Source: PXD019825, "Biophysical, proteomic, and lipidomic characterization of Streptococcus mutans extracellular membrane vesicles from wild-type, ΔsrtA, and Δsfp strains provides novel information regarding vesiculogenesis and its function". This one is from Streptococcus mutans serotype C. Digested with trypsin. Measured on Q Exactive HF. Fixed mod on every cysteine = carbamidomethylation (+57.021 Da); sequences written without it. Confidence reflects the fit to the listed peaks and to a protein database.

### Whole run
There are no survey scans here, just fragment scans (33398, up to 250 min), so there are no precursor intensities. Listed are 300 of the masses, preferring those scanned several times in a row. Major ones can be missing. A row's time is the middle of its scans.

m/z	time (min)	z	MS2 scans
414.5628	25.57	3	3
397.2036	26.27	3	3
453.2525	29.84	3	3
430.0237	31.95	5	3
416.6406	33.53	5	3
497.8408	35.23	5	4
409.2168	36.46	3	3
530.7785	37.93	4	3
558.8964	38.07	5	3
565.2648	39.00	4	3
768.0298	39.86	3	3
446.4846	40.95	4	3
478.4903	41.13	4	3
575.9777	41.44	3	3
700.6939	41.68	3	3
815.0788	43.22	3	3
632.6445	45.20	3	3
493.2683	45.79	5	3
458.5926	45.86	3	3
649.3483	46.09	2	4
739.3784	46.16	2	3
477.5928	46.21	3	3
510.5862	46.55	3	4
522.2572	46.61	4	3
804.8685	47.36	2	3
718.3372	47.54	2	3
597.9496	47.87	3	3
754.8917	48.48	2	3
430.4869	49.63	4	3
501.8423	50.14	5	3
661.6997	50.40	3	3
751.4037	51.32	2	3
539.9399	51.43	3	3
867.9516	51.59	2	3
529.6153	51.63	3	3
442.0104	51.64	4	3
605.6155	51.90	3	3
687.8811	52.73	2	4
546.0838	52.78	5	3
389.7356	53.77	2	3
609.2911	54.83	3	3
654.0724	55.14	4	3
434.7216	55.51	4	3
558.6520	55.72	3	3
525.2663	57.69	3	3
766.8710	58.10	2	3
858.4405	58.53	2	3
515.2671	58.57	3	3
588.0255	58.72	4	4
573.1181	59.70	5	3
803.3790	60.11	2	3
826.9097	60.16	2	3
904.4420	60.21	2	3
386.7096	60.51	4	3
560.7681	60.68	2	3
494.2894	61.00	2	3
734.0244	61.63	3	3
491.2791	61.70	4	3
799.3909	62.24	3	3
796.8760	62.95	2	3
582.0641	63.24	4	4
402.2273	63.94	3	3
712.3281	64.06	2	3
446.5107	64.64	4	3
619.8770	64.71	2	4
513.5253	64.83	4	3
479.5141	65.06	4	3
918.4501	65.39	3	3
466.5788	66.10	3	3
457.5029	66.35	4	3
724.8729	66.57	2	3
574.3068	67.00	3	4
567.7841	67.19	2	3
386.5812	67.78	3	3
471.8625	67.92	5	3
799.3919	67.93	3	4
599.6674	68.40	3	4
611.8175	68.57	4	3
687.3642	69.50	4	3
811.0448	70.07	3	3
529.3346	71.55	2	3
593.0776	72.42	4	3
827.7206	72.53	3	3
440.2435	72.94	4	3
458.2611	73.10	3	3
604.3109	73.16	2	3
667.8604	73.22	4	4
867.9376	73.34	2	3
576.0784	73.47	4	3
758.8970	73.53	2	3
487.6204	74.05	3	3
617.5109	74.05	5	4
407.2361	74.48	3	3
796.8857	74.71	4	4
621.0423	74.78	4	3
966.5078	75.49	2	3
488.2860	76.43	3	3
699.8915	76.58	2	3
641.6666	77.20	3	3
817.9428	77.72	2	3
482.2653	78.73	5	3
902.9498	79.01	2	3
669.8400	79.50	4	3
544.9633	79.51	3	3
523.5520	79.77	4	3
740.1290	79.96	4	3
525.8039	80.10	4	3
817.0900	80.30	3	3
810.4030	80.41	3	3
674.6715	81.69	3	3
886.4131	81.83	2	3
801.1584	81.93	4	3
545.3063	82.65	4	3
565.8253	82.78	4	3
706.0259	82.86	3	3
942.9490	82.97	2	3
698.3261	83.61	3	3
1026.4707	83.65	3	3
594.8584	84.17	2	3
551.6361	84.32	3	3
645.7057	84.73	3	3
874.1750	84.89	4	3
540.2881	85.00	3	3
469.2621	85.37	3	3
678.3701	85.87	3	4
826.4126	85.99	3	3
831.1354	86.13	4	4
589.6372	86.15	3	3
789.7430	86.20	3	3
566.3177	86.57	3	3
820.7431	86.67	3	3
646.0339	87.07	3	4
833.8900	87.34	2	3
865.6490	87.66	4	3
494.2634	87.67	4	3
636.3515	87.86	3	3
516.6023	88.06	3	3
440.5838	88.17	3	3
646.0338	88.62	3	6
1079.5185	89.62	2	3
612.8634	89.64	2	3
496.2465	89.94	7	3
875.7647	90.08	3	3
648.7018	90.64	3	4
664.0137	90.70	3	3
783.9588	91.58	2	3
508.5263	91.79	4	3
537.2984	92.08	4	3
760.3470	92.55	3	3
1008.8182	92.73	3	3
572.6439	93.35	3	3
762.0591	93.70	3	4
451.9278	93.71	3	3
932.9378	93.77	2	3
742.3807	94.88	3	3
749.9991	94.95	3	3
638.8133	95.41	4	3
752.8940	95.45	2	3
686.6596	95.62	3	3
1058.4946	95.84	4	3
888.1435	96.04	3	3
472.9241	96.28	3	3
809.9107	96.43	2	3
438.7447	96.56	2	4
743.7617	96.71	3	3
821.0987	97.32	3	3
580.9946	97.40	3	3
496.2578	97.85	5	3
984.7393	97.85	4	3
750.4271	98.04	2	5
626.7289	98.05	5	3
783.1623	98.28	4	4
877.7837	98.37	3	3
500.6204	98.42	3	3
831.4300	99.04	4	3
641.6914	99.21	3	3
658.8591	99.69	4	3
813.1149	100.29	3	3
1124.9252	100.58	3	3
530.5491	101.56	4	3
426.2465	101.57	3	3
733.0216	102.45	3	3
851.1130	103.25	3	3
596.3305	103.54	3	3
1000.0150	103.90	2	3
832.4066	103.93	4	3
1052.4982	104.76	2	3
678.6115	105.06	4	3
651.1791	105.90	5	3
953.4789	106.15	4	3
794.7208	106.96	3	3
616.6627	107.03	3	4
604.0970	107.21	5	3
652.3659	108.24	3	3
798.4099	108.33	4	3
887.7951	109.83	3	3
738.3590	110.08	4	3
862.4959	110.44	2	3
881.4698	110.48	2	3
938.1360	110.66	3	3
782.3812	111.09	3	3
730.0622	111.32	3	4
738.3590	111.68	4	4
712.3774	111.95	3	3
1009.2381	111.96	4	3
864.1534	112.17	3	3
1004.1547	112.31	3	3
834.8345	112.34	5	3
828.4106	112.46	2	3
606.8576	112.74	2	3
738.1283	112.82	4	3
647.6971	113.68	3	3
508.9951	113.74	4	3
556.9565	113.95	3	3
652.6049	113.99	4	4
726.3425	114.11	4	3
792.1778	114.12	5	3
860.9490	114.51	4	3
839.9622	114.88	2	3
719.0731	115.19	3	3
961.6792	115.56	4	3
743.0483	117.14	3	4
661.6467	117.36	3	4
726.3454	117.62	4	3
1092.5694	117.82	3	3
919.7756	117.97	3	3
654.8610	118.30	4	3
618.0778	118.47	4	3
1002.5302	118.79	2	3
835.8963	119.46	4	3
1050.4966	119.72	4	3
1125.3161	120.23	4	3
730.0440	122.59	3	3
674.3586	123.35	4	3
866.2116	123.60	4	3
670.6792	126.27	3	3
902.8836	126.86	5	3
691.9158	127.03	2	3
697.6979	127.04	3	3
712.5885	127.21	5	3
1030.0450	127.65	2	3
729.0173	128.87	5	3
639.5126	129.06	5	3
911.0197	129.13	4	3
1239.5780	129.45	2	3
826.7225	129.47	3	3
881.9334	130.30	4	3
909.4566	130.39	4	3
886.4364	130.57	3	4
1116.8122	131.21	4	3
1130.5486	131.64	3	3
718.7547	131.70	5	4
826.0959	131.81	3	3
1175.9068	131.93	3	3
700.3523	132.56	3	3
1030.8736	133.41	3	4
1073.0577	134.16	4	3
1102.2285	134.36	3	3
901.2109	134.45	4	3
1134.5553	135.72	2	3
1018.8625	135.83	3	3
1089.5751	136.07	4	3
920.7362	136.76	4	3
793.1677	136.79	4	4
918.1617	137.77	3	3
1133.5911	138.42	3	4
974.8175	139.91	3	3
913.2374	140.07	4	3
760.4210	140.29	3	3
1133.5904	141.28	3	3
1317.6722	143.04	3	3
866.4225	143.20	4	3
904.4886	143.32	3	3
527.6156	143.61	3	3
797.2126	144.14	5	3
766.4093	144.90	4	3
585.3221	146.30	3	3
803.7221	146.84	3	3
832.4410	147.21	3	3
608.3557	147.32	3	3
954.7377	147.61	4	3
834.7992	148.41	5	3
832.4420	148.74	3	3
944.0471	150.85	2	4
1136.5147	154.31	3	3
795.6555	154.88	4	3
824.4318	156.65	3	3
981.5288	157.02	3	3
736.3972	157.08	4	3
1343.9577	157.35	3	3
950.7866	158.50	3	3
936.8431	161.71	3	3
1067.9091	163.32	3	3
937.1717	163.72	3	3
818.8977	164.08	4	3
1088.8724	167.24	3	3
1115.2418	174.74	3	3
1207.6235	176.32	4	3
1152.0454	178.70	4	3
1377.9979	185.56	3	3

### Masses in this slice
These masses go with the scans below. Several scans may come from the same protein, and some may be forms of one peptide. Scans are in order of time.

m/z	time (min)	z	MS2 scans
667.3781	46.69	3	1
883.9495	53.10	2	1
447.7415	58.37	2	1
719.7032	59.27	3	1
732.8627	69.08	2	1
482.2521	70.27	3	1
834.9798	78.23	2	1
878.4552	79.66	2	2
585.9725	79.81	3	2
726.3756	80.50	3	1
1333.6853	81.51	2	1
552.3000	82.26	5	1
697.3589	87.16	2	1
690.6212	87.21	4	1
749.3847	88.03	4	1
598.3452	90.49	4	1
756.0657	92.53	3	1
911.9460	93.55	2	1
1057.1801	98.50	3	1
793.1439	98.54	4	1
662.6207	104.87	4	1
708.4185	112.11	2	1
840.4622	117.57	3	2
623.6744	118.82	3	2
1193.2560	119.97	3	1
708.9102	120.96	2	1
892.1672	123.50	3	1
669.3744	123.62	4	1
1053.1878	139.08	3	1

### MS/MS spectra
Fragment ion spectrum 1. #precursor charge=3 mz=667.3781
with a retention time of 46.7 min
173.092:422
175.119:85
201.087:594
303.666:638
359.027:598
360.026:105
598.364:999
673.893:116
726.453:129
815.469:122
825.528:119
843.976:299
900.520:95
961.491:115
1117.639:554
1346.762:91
Fragment assignments: 175.119: y1, 598.364: y6, 726.453: y7, 825.528: y8, 1117.639: y10, 1346.762: y12, 673.893: y12++, 815.469: y15++, 843.976: y16++, 900.520: y17++, 201.087: b2, 173.092: a2
Peptide call: AEIGPSVTKYEVKPAVGVR - very high

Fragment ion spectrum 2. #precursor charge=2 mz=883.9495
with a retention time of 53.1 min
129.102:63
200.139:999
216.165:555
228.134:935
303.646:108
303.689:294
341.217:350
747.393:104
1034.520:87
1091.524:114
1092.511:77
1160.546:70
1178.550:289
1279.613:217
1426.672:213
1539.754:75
Fragment assignments: 747.393: y7, 1034.520: y10, 1091.524: y11, 1178.550: y12, 1279.613: y13, 1426.672: y14, 1539.754: y15, 228.134: b2, 341.217: b3, 129.102: y1-H2O, 1160.546: y12-H2O, 200.139: a2
Peptide call: NIIFTSGGTESNNTAIK - high

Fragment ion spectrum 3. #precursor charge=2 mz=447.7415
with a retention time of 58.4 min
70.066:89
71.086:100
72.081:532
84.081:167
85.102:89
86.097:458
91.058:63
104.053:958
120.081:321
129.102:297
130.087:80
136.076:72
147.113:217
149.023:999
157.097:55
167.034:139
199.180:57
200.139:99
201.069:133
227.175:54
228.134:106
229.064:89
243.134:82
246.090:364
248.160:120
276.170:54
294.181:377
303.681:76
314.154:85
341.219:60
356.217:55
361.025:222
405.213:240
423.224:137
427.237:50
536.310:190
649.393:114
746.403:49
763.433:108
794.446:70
Fragment assignments: 147.113: y1, 294.181: y2, 423.224: y3, 536.310: y4, 649.393: y5, 763.433: y6, 246.090: b2, 129.102: y1-H2O, 130.087: y1-NH3, 276.170: y2-H2O, 405.213: y3-H2O, 746.403: y6-NH3, 229.064: b2-NH3, 199.180: int II-CO, 200.139: int NI-CO, 227.175: int II, 228.134: int NI, 243.134: int IE, 341.219: int NII, 356.217: int IIE, 84.081: imm K-NH3, 86.097: imm L/I, 104.053: imm M, 120.081: imm F
Peptide call: MNIIEFK - very high

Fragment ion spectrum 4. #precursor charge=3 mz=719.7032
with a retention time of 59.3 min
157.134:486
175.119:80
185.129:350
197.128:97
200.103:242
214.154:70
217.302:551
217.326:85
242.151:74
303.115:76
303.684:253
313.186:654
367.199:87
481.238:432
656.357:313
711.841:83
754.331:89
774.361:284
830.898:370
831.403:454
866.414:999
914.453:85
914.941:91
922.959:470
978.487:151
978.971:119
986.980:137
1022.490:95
Fragment assignments: 367.199: y3, 481.238: y4, 754.331: y7, 774.361: y13++, 830.898: y14++, 866.414: y15++, 922.959: y16++, 986.980: y17++, 1022.490: y18++, 185.129: b2, 313.186: b3, 914.453: y16-NH3++, 978.487: y17-NH3++, 157.134: a2, 200.103: int AQ, 214.154: int QL-CO, 242.151: int QL, 831.403: y14++ iso1
Peptide call: LAQLAIEELRHETGDNGYK - very high

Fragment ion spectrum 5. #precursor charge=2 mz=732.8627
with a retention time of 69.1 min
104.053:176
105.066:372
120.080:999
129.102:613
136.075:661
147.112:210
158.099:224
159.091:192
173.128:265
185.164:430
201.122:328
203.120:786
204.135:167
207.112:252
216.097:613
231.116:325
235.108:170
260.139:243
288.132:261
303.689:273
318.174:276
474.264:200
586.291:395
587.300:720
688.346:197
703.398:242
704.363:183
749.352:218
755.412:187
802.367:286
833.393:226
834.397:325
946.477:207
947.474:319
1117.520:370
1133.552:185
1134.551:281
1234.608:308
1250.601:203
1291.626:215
Fragment assignments: 147.112: y1, 587.300: y5, 688.346: y6, 1117.520: y10, 201.122: b2, 129.102: y1-H2O, 173.128: a2, 120.080: imm F
Peptide call: ISFSDLNTPDEVK - high
Further peaks fit a co-eluting peptide: MVTWLETEGVGNK, charge 2, m/z 732.36; its peaks: 231.116: b2, 318.174: y3, 474.264: y5, 833.393: y8, 946.477: y9

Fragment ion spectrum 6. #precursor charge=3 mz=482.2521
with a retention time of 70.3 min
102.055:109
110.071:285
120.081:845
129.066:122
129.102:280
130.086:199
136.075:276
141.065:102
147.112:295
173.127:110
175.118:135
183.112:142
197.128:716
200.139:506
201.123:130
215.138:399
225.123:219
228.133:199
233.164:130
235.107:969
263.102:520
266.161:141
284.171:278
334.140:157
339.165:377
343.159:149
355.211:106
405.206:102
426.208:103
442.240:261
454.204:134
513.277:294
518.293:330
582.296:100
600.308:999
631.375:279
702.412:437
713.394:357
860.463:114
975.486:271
Fragment assignments: 147.112: y1, 284.171: y2, 355.211: y3, 442.240: y4, 513.277: y5, 600.308: y6, 713.394: y7, 860.463: y8, 975.486: y9, 129.102: y1-H2O, 130.086: y1-NH3, 266.161: y2-H2O, 582.296: y6-H2O, 225.123: b2-H2O, 339.165: b3-H2O, 102.055: a1, 215.138: a2, 173.127: int LS-CO, 183.112: int LS-H2O, 200.139: int LN-CO, 201.123: int LS, 228.133: int LN, 235.107: int DF-CO, 263.102: int DF, 343.159: int NID, 110.071: imm H, 120.081: imm F
Peptide call: ELNIDFLSASAHK - very high

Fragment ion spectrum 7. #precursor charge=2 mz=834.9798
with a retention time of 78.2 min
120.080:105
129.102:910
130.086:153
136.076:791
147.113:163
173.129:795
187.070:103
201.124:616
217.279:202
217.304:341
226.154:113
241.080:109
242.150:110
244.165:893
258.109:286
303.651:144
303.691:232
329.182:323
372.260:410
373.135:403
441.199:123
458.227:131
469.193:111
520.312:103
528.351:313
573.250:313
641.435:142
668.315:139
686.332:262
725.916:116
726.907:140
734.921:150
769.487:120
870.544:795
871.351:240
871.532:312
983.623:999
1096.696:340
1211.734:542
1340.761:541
Fragment assignments: 147.113: y1, 244.165: y2, 372.260: y3, 528.351: y5, 641.435: y6, 769.487: y7, 870.544: y8, 983.623: y9, 1096.696: y10, 1211.734: y11, 1340.761: y12, 734.921: y13++, 201.124: b2, 329.182: b3, 458.227: b4, 573.250: b5, 686.332: b6, 129.102: y1-H2O, 130.086: y1-NH3, 226.154: y2-H2O, 725.916: y13-H2O++, 441.199: b4-NH3, 668.315: b6-H2O, 173.129: a2, 242.150: int LQ, 258.109: int QE, 373.135: int QED
Peptide call: SLQEDIITQLGVKPK - very high

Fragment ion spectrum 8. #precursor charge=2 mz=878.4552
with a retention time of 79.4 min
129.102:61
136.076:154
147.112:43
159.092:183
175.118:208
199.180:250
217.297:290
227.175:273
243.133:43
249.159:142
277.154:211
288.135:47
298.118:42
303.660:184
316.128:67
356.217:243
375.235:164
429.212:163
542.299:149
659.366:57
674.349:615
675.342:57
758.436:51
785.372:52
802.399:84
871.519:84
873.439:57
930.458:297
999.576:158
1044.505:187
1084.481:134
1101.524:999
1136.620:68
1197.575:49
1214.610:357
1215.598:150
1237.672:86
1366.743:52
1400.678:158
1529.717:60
Fragment assignments: 175.118: y1, 375.235: y3, 674.349: y6, 802.399: y7, 873.439: y8, 930.458: y9, 1044.505: y10, 1101.524: y11, 1214.610: y12, 1400.678: y13, 1529.717: y14, 227.175: b2, 356.217: b3, 542.299: b4, 785.372: y7-NH3, 1197.575: y12-NH3, 199.180: a2, 243.133: int LE, 288.135: int EW-CO, 298.118: int EW-H2O, 316.128: int EW, 429.212: int LEW, 159.092: imm W
Peptide call: ILEWLGNGAQPSDTVR - very high

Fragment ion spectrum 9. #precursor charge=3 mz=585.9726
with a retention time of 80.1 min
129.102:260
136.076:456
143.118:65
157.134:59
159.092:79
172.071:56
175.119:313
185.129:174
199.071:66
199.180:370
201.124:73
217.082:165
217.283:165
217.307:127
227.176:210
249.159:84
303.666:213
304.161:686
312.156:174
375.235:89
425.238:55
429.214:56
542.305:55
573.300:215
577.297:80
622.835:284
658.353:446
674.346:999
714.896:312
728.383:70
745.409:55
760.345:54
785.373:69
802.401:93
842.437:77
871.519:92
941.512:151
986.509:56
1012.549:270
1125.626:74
Same neutral mass as scan 8, in a different charge state. Recurring here: scan 8's b2, b4, y1, y3, y6 and y7.
Fragment assignments: 175.119: y1, 375.235: y3, 577.297: y5, 674.346: y6, 802.401: y7, 227.176: b2, 542.305: b4, 785.373: y7-NH3, 199.180: a2, 429.214: int LEW, 159.092: imm W
Peptide call: ILEWLGNGAQPSDTVR - high

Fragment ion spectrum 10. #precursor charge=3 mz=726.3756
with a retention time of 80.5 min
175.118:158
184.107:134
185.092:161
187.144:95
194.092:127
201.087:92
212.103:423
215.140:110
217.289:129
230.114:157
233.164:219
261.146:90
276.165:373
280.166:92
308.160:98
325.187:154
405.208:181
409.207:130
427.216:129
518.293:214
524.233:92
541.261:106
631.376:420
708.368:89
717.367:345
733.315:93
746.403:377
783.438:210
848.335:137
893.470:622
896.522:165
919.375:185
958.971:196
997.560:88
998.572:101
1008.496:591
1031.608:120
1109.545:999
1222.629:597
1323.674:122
Fragment assignments: 175.118: y1, 733.315: y6, 848.335: y7, 919.375: y8, 958.971: y17++, 1031.608: b9, 233.164: a2
Peptide call: FIAIRLPYGVQADEDDAQR - high

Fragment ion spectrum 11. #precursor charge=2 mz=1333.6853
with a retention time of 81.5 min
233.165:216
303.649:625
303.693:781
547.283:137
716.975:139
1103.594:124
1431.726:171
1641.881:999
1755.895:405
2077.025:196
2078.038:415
Fragment assignments: 547.283: y4, 1431.726: y12, 1641.881: y14, 1755.895: y15, 2077.025: y18, 233.165: a2, 2078.038: y18 iso1
Peptide call: FIETVGTYNPLVTENQVTLKEDR - low

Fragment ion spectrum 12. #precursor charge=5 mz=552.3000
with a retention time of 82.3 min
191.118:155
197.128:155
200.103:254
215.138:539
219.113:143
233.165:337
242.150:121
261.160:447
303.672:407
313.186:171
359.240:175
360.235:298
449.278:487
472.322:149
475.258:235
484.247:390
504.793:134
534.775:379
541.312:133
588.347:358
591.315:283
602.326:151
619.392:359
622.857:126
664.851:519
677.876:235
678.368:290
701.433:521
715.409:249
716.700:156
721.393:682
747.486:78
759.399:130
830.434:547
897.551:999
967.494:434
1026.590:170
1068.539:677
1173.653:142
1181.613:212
Fragment assignments: 359.240: y3, 472.322: y4, 619.392: y5, 747.486: y6, 541.312: y9++, 716.700: y18+++, 313.186: b3
Peptide call: LAQLAIEELRHETGDNGYKFIAIR - high
Further peaks fit a co-eluting peptide: TIIFITHDLNEALR, charge 3, m/z 552.64; its peaks: 215.138: b2, 602.326: y5, 715.409: y6, 830.434: y7, 967.494: y8, 1068.539: y9

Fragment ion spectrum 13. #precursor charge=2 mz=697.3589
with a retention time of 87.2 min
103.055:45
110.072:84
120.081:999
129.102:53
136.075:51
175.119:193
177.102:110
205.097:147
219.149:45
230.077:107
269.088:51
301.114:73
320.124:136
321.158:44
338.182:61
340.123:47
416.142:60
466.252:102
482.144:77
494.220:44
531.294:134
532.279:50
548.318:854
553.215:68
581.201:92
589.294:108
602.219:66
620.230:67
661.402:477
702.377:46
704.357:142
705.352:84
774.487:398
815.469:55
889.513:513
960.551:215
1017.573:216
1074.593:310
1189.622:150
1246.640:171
Fragment assignments: 175.119: y1, 338.182: y2, 548.318: y4, 661.402: y5, 774.487: y6, 889.513: y7, 960.551: y8, 1017.573: y9, 1074.593: y10, 1189.622: y11, 1246.640: y12, 205.097: b2, 320.124: b3, 620.230: b7, 321.158: y2-NH3, 531.294: y4-NH3, 602.219: b7-H2O, 177.102: a2, 230.077: int GDG, 301.114: int DGGA, 120.081: imm F, 136.075: imm Y
Peptide call: FGDGGADILPLYR - very high

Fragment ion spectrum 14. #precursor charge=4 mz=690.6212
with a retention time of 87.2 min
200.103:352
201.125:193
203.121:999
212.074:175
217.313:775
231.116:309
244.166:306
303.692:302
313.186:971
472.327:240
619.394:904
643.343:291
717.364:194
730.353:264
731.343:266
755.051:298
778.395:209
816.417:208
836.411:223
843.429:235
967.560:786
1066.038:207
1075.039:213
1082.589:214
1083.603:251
Fragment assignments: 472.327: y4, 619.394: y5, 967.560: y8, 1082.589: y9, 1075.039: y18++, 778.395: y20+++, 313.186: b3, 1066.038: y18-H2O++
Peptide call: LAQLAIEELRHETGDN(+0.98)GYKFIAIR picked at isotope +1 - high

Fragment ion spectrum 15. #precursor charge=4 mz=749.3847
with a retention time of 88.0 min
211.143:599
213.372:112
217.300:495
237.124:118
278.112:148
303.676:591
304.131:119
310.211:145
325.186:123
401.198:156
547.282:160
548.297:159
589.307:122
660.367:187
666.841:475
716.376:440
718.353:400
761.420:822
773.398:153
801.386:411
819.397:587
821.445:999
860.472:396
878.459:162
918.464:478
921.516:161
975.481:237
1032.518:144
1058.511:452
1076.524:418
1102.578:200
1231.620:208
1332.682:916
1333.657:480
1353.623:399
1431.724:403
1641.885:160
Fragment assignments: 547.282: y4, 660.367: y5, 761.420: y6, 860.472: y7, 1102.578: y9, 1231.620: y10, 1332.682: y11, 666.841: y11++, 1431.724: y12, 716.376: y12++, 1641.885: y14, 821.445: y14++, 878.459: y15++, 589.307: b5, 718.353: b6, 819.397: b7, 918.464: b8, 975.481: b9, 1076.524: b10, 1353.623: b12, 801.386: b7-H2O, 401.198: b7-H2O++, 1058.511: b10-H2O, 773.398: b14-H2O++, 211.143: int PL, 278.112: int YN, 310.211: int PLV, 325.186: int NPL
Peptide call: DGRFIETVGTYNPLVTENQVTLKEDR - very high

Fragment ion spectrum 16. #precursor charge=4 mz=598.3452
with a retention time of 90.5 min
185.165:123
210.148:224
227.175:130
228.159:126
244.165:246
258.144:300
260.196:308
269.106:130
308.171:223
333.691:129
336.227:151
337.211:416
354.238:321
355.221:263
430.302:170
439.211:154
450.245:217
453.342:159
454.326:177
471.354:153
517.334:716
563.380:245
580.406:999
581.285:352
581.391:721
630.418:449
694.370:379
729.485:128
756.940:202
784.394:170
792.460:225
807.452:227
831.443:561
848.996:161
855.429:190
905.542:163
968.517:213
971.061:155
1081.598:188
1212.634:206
Fragment assignments: 260.196: y2, 430.302: y4, 517.334: y5, 630.418: y6, 729.485: y7, 756.940: y14++, 792.460: y15++, 848.996: y16++, 905.542: y17++, 971.061: y18++, 450.245: b5, 581.285: b6, 694.370: b7, 807.452: b8, 831.443: b16++, 227.175: int IL, 258.144: int ISG, 269.106: int HM, 308.171: int GIH, 439.211: int GIHM
Peptide call: AAGIHMILATQRPSVDVISGLIK - high

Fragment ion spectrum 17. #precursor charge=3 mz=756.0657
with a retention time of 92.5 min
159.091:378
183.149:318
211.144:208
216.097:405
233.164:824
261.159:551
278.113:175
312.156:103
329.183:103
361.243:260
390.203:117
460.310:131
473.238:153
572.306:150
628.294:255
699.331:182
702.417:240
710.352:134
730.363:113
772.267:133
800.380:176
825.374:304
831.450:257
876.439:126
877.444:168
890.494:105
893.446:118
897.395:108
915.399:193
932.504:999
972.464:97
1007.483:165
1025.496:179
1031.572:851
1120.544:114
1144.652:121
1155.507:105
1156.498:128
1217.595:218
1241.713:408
Fragment assignments: 361.243: y3, 460.310: y4, 702.417: y6, 831.450: y7, 932.504: y8, 1031.572: y9, 1144.652: y10, 1241.713: y11, 261.159: b2, 390.203: b3, 1025.496: b9, 473.238: b4-H2O, 572.306: b5-H2O, 730.363: b7-H2O, 893.446: b8-H2O, 1007.483: b9-H2O, 233.164: a2, 183.149: int PL-CO, 211.144: int PL, 278.113: int YN, 329.183: int QVT
Peptide call: FIETVGTYNPLVTENQVTLK - high

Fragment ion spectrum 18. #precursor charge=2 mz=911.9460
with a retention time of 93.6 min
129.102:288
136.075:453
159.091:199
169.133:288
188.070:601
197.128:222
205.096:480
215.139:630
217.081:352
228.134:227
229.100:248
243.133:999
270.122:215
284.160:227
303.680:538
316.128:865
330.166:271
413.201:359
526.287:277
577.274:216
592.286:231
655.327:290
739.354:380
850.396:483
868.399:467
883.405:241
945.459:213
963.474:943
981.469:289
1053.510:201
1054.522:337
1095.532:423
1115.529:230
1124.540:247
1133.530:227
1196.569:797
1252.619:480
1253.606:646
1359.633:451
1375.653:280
Fragment assignments: 205.096: y1, 243.133: b2, 850.396: b7, 963.474: b8, 316.128: y2-H2O, 945.459: b8-H2O, 215.139: a2, 284.160: int PVS, 330.166: int SEL, 413.201: int PVSE, 526.287: int PVSEL, 655.327: int PVSELE, 136.075: imm Y, 159.091: imm W
Peptide call: IEYNSDKIPVSELEW picked at isotope +1 - high

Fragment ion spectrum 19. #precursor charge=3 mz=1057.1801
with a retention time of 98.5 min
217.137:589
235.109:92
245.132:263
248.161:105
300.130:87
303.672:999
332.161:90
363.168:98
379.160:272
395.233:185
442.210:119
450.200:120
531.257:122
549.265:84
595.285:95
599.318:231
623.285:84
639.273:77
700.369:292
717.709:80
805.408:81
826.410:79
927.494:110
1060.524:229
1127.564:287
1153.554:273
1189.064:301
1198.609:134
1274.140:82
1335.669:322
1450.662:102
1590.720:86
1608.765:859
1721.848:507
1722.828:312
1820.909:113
Fragment assignments: 248.161: y2, 395.233: y3, 599.318: y5, 700.369: y6, 927.494: y8, 1127.564: y10, 1198.609: y11, 1335.669: y12, 1608.765: y15, 1721.848: y16, 1820.909: y17, 1060.524: y21++, 1153.554: y23++, 1189.064: y24++, 245.132: b2, 332.161: b3, 623.285: b5, 442.210: b4-H2O, 217.137: a2, 235.109: int YA, 300.130: int NGGA, 363.168: int QYA, 379.160: int SQY, 450.200: int SQYA
Peptide call: MISQYAVAGENGGAVIGTDHAAENITGFFTK - very high

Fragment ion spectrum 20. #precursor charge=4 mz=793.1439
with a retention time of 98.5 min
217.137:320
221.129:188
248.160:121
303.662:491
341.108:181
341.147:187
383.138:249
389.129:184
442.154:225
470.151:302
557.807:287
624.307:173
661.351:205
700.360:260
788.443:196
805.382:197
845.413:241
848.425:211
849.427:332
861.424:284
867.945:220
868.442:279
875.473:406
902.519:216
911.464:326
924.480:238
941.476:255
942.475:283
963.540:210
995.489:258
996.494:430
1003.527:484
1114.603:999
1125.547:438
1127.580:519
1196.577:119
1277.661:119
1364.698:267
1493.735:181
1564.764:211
The same neutral mass as scan 19, in a different charge state and at about the same time. The peaks in common include scan 19's y2, y6 and y10.
Fragment assignments: 248.160: y2, 700.360: y6, 1127.580: y10, 861.424: y16++, 217.137: a2
Peptide call: MISQYAVAGENGGAVIGTDHAAENITGFFTK - low

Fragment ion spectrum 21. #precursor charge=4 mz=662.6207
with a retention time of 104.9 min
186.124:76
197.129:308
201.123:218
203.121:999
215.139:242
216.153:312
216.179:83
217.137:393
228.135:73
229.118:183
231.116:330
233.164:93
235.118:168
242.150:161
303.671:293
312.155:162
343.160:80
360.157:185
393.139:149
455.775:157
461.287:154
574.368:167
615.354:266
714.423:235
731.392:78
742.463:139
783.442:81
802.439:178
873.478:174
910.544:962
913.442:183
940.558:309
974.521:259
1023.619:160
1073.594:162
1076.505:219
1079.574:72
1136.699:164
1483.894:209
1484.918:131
Fragment assignments: 615.354: y5, 714.423: y6, 910.544: y8, 455.775: y8++, 1023.619: y9, 1136.699: y10, 1483.894: y13, 742.463: y13++, 231.116: b2, 360.157: b3, 203.121: a2, 197.129: int PV, 201.123: int LS, 229.118: int VE, 235.118: int PH, 343.160: int NDI, 393.139: int YND, 461.287: int IPHL, 574.368: int PHLLI
Peptide call: MVELSVYNDIPHLLIPVVTNPRK - high

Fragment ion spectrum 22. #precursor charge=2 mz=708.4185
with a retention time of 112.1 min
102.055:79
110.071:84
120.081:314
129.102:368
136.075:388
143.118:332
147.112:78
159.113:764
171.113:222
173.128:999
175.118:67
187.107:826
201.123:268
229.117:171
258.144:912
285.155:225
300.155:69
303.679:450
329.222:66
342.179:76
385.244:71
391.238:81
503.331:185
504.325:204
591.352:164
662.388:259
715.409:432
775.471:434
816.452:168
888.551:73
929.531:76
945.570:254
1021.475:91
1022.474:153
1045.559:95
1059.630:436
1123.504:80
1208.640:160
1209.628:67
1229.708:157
Fragment assignments: 147.112: y1, 391.238: y3, 504.325: y4, 591.352: y5, 662.388: y6, 775.471: y7, 888.551: y8, 945.570: y9, 1059.630: y10, 1229.708: y12, 187.107: b2, 258.144: b3, 129.102: y1-H2O, 159.113: a2, 143.118: int VA-CO, 171.113: int VA, 173.128: int SI-CO, 201.123: int SI, 285.155: int AVN, 342.179: int AVNG, 385.244: int IIAS
Peptide call: SVAVNGIIASILMK - very high

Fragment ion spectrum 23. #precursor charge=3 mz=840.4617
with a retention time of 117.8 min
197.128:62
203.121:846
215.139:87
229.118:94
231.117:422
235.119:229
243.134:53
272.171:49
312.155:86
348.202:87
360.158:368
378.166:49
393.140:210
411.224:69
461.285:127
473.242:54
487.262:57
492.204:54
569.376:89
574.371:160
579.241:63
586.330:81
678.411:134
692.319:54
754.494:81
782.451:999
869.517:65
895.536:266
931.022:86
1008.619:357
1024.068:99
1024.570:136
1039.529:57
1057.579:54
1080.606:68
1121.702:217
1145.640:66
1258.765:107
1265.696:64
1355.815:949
Relative to scan 21, this peptide measures about 128.09 Da lighter. Recurring here: that scan's b2 and b3. Moved by the same mass: that scan's y5 to 487.262 (y4 here), y6 to 586.330 (y5 here), y8 to 782.451 (y7 here), y9 to 895.536 (y8 here), y10 to 1008.619 (y9 here).
Fragment assignments: 272.171: y2, 487.262: y4, 586.330: y5, 782.451: y7, 895.536: y8, 1008.619: y9, 1121.702: y10, 1258.765: y11, 1355.815: y12, 678.411: y12++, 931.022: y16++, 1024.068: y18++, 1080.606: y19++, 231.117: b2, 360.158: b3, 473.242: b4, 203.121: a2, 197.128: int PV, 215.139: int EL-CO, 229.118: int VE, 235.119: int PH, 243.134: int EL, 348.202: int IPH, 393.140: int YND, 461.285: int IPHL, 492.204: int VYND, 574.371: int PHLLI, 1024.570: y18++ iso1
Peptide call: MVELSVYNDIPHLLIPVVTNPR - very high

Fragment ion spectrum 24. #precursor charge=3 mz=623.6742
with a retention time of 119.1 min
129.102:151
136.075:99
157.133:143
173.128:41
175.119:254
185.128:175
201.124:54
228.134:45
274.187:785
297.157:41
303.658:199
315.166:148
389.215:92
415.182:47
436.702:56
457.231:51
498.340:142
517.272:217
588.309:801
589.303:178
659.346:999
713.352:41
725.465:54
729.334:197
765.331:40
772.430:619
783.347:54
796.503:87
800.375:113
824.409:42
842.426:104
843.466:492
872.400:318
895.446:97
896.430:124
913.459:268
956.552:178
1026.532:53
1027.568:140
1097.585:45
Fragment assignments: 175.119: y1, 274.187: y2, 389.215: y3, 517.272: y4, 588.309: y5, 659.346: y6, 772.430: y7, 843.466: y8, 956.552: y9, 201.124: b2, 315.166: b3, 729.334: b7, 842.426: b8, 913.459: b9, 1097.585: b11, 297.157: b3-H2O, 824.409: b8-H2O, 895.446: b9-H2O, 896.430: b9-NH3, 173.128: a2, 157.133: int LA-CO, 185.128: int LA, 228.134: int NL, 415.182: int LADD
Peptide call: ISNLADDLALALAAQDVR - very high

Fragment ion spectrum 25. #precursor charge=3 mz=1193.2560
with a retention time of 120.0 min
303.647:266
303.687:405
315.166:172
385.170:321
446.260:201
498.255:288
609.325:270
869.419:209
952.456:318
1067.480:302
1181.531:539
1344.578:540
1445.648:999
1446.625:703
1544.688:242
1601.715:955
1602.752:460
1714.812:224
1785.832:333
Fragment assignments: 446.260: y4, 609.325: y5, 952.456: y8, 1067.480: y9, 1181.531: y10, 1344.578: y11, 1445.648: y12, 1544.688: y13, 1601.715: y14, 1714.812: y15, 1785.832: y16, 498.255: b5, 869.419: b8, 315.166: y3-H2O, 385.170: int PTAD
Peptide call: IPTADLEENKPGIADEVALGVTYNDIDDYLEGK - high

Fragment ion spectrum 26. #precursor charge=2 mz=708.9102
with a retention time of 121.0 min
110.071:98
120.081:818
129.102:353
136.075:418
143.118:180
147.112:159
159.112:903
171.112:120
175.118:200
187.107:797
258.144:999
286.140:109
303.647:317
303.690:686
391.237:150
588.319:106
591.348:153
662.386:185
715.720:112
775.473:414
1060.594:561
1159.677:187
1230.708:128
Compared with scan 22, this peptide measures about 0.98 Da heavier. Recurring here: that scan's b2, b3, y1, y3, y5, y6 and y7. Moved by the same mass: that scan's y10 to 1060.594, y12 to 1230.708.
Fragment assignments: 147.112: y1, 391.237: y3, 591.348: y5, 662.386: y6, 775.473: y7, 1060.594: y10, 1159.677: y11, 1230.708: y12, 187.107: b2, 258.144: b3, 129.102: y1-H2O, 159.112: a2, 143.118: int VA-CO, 171.112: int VA, 286.140: int AVN(+0.98)
Peptide call: SVAVN(+0.98)GIIASILMK - high

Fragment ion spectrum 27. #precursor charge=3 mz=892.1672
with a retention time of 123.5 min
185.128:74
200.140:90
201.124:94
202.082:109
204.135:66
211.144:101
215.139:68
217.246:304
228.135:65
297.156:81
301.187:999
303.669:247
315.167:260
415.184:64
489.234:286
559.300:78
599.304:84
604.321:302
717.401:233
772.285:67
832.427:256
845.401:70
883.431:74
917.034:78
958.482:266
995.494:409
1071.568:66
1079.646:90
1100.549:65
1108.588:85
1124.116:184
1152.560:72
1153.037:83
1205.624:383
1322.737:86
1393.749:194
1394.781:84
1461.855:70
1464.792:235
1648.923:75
Relative to scan 24, the neutral mass is about 805.48 Da heavier. The peaks in common include scan 24's b2 and b3. Moved by the same mass: that scan's y2 to 1079.646 (y10 here), y4 to 1322.737 (y12 here), y8 to 1648.923 (y16 here).
Fragment assignments: 204.135: y2, 301.187: y3, 1079.646: y10, 1322.737: y12, 1464.792: y14, 1648.923: y16, 917.034: y18++, 1124.116: y22++, 201.124: b2, 315.167: b3, 297.156: b3-H2O, 415.184: int LADD
Peptide call: ISNLADDLALALAAQDVRIEAPIPGK - high
Further peaks fit a co-eluting peptide: KVPEDFEIITSNDSTIALYTRPNMTSISQPIYDLGAVAMR, charge 5, m/z 892.25; its peaks: 604.321: y6, 717.401: y7, 832.427: y8, 845.401: b7, 958.482: b8, 995.494: y9, 1071.568: b9, 1205.624: y11

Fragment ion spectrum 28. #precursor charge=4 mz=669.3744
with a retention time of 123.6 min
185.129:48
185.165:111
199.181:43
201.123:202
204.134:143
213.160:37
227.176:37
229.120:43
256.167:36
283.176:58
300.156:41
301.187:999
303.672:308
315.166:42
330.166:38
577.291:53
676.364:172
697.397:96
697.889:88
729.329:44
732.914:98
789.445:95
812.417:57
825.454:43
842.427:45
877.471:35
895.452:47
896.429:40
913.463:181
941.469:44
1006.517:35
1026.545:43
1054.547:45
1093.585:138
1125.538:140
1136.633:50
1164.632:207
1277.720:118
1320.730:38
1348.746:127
The same neutral mass as scan 27, in a different charge state and at about the same time. The peaks in common include that scan's b2, b3, y2 and y3.
Fragment assignments: 204.134: y2, 301.187: y3, 256.167: y5++, 697.397: y13++, 732.914: y14++, 789.445: y15++, 825.454: y24+++, 201.123: b2, 315.166: b3, 729.329: b7, 842.427: b8, 913.463: b9, 1026.545: b10, 283.176: y6-NH3++, 895.452: b9-H2O, 896.429: b9-NH3, 185.129: int LA, 229.120: int DL, 300.156: int LAD
Peptide call: ISNLADDLALALAAQDVRIEAPIPGK - high

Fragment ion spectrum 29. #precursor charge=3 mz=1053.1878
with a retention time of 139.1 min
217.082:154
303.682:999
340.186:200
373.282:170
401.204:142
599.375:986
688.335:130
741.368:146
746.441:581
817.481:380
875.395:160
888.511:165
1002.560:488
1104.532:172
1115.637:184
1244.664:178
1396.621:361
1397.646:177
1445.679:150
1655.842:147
Fragment assignments: 373.282: y3, 599.375: y5, 746.441: y6, 817.481: y7, 888.511: y8, 1002.560: y9, 1115.637: y10, 401.204: b4, 1104.532: b11, 1396.621: b13, 217.082: int DT, 340.186: int PEL
Peptide call: IADTPGFSSLDYEITSSEELNAAFPELLK - high

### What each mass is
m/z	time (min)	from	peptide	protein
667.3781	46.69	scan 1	AEIGPSVTKYEVKPAVGVR	ftsK
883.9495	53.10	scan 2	NIIFTSGGTESNNTAIK	cysteine desulfurase (A0AAX1K4N9)
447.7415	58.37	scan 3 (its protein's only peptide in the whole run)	MNIIEFK	ABC transporter ATP-binding protein (Q8CM14) (rests on one peptide)
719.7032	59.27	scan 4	LAQLAIEELRHETGDNGYK	nadE
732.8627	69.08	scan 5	ISFSDLNTPDEVK	cysteine desulfurase (A0AAX1K4N9)
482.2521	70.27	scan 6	ELNIDFLSASAHK	cysteine desulfurase (A0AAX1K4N9)
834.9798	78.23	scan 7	SLQEDIITQLGVKPK	nadE
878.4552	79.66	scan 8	ILEWLGNGAQPSDTVR	rpsP
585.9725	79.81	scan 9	ILEWLGNGAQPSDTVR	rpsP
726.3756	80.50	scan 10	FIAIRLPYGVQADEDDAQR	nadE
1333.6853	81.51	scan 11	FIETVGTYNPLVTENQVTLKEDR (uncertain)	rpsP, if the peptide is right
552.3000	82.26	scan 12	LAQLAIEELRHETGDNGYKFIAIR	nadE
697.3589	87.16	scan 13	FGDGGADILPLYR	nadE
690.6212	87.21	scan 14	LAQLAIEELRHETGDN(+0.98)GYKFIAIR picked at isotope +1	nadE
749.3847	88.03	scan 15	DGRFIETVGTYNPLVTENQVTLKEDR	rpsP
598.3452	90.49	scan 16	AAGIHMILATQRPSVDVISGLIK	ftsK
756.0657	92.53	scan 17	FIETVGTYNPLVTENQVTLK	rpsP
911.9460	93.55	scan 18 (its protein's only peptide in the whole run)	IEYNSDKIPVSELEW picked at isotope +1	ABC transporter ATP-binding protein (Q8CM14) (rests on one peptide)
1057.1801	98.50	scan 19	MISQYAVAGENGGAVIGTDHAAENITGFFTK	nadE
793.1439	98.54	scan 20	MISQYAVAGENGGAVIGTDHAAENITGFFTK (uncertain)	nadE, if the peptide is right
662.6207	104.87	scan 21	MVELSVYNDIPHLLIPVVTNPRK	ftsK
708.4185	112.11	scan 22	SVAVNGIIASILMK	ftsK
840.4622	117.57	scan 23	MVELSVYNDIPHLLIPVVTNPR	ftsK
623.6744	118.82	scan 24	ISNLADDLALALAAQDVR	ftsK
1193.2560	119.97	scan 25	IPTADLEENKPGIADEVALGVTYNDIDDYLEGK	nadE
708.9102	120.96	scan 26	SVAVN(+0.98)GIIASILMK	ftsK
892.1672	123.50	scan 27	ISNLADDLALALAAQDVRIEAPIPGK	ftsK
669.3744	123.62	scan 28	ISNLADDLALALAAQDVRIEAPIPGK	ftsK
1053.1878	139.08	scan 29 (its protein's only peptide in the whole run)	IADTPGFSSLDYEITSSEELNAAFPELLK	rsgA (rests on one peptide)

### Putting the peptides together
- Scans 1, 16, 21, 22, 23, 24, 26, 27 and 28: 7 peptides of DNA translocase FtsK (ftsK, Q8DSX7). These scans cover residues 362-380, 384-409, 475-488, 503-525 and 607-629 of its 787 residues.
- Scans 2, 5 and 6: 3 peptides of cysteine desulfurase (IGS65_002990, A0AAX1K4N9). These scans cover residues 62-78, 188-200 and 348-360 of its 372 residues.
- Scans 3 and 18: 2 peptides of ABC transporter ATP-binding protein (SMU_1348c, Q8CM14). These scans cover residues 1-7 and 219-233 of its 233 residues.
- Scans 4, 7, 10, 12, 13, 14, 19 and 25: 7 peptides of NH(3)-dependent NAD(+) synthetase (nadE, Q8CWY4). These scans cover residues 2-16, 59-96, 143-186 and 209-241 of its 274 residues. Scan 20 may belong here too.
- Scans 8, 9, 15 and 17: 3 peptides of Small ribosomal subunit protein bS16 (rpsP, Q8DUN9). These scans cover residues 30-71 of its 91 residues. Scan 11 may belong here too.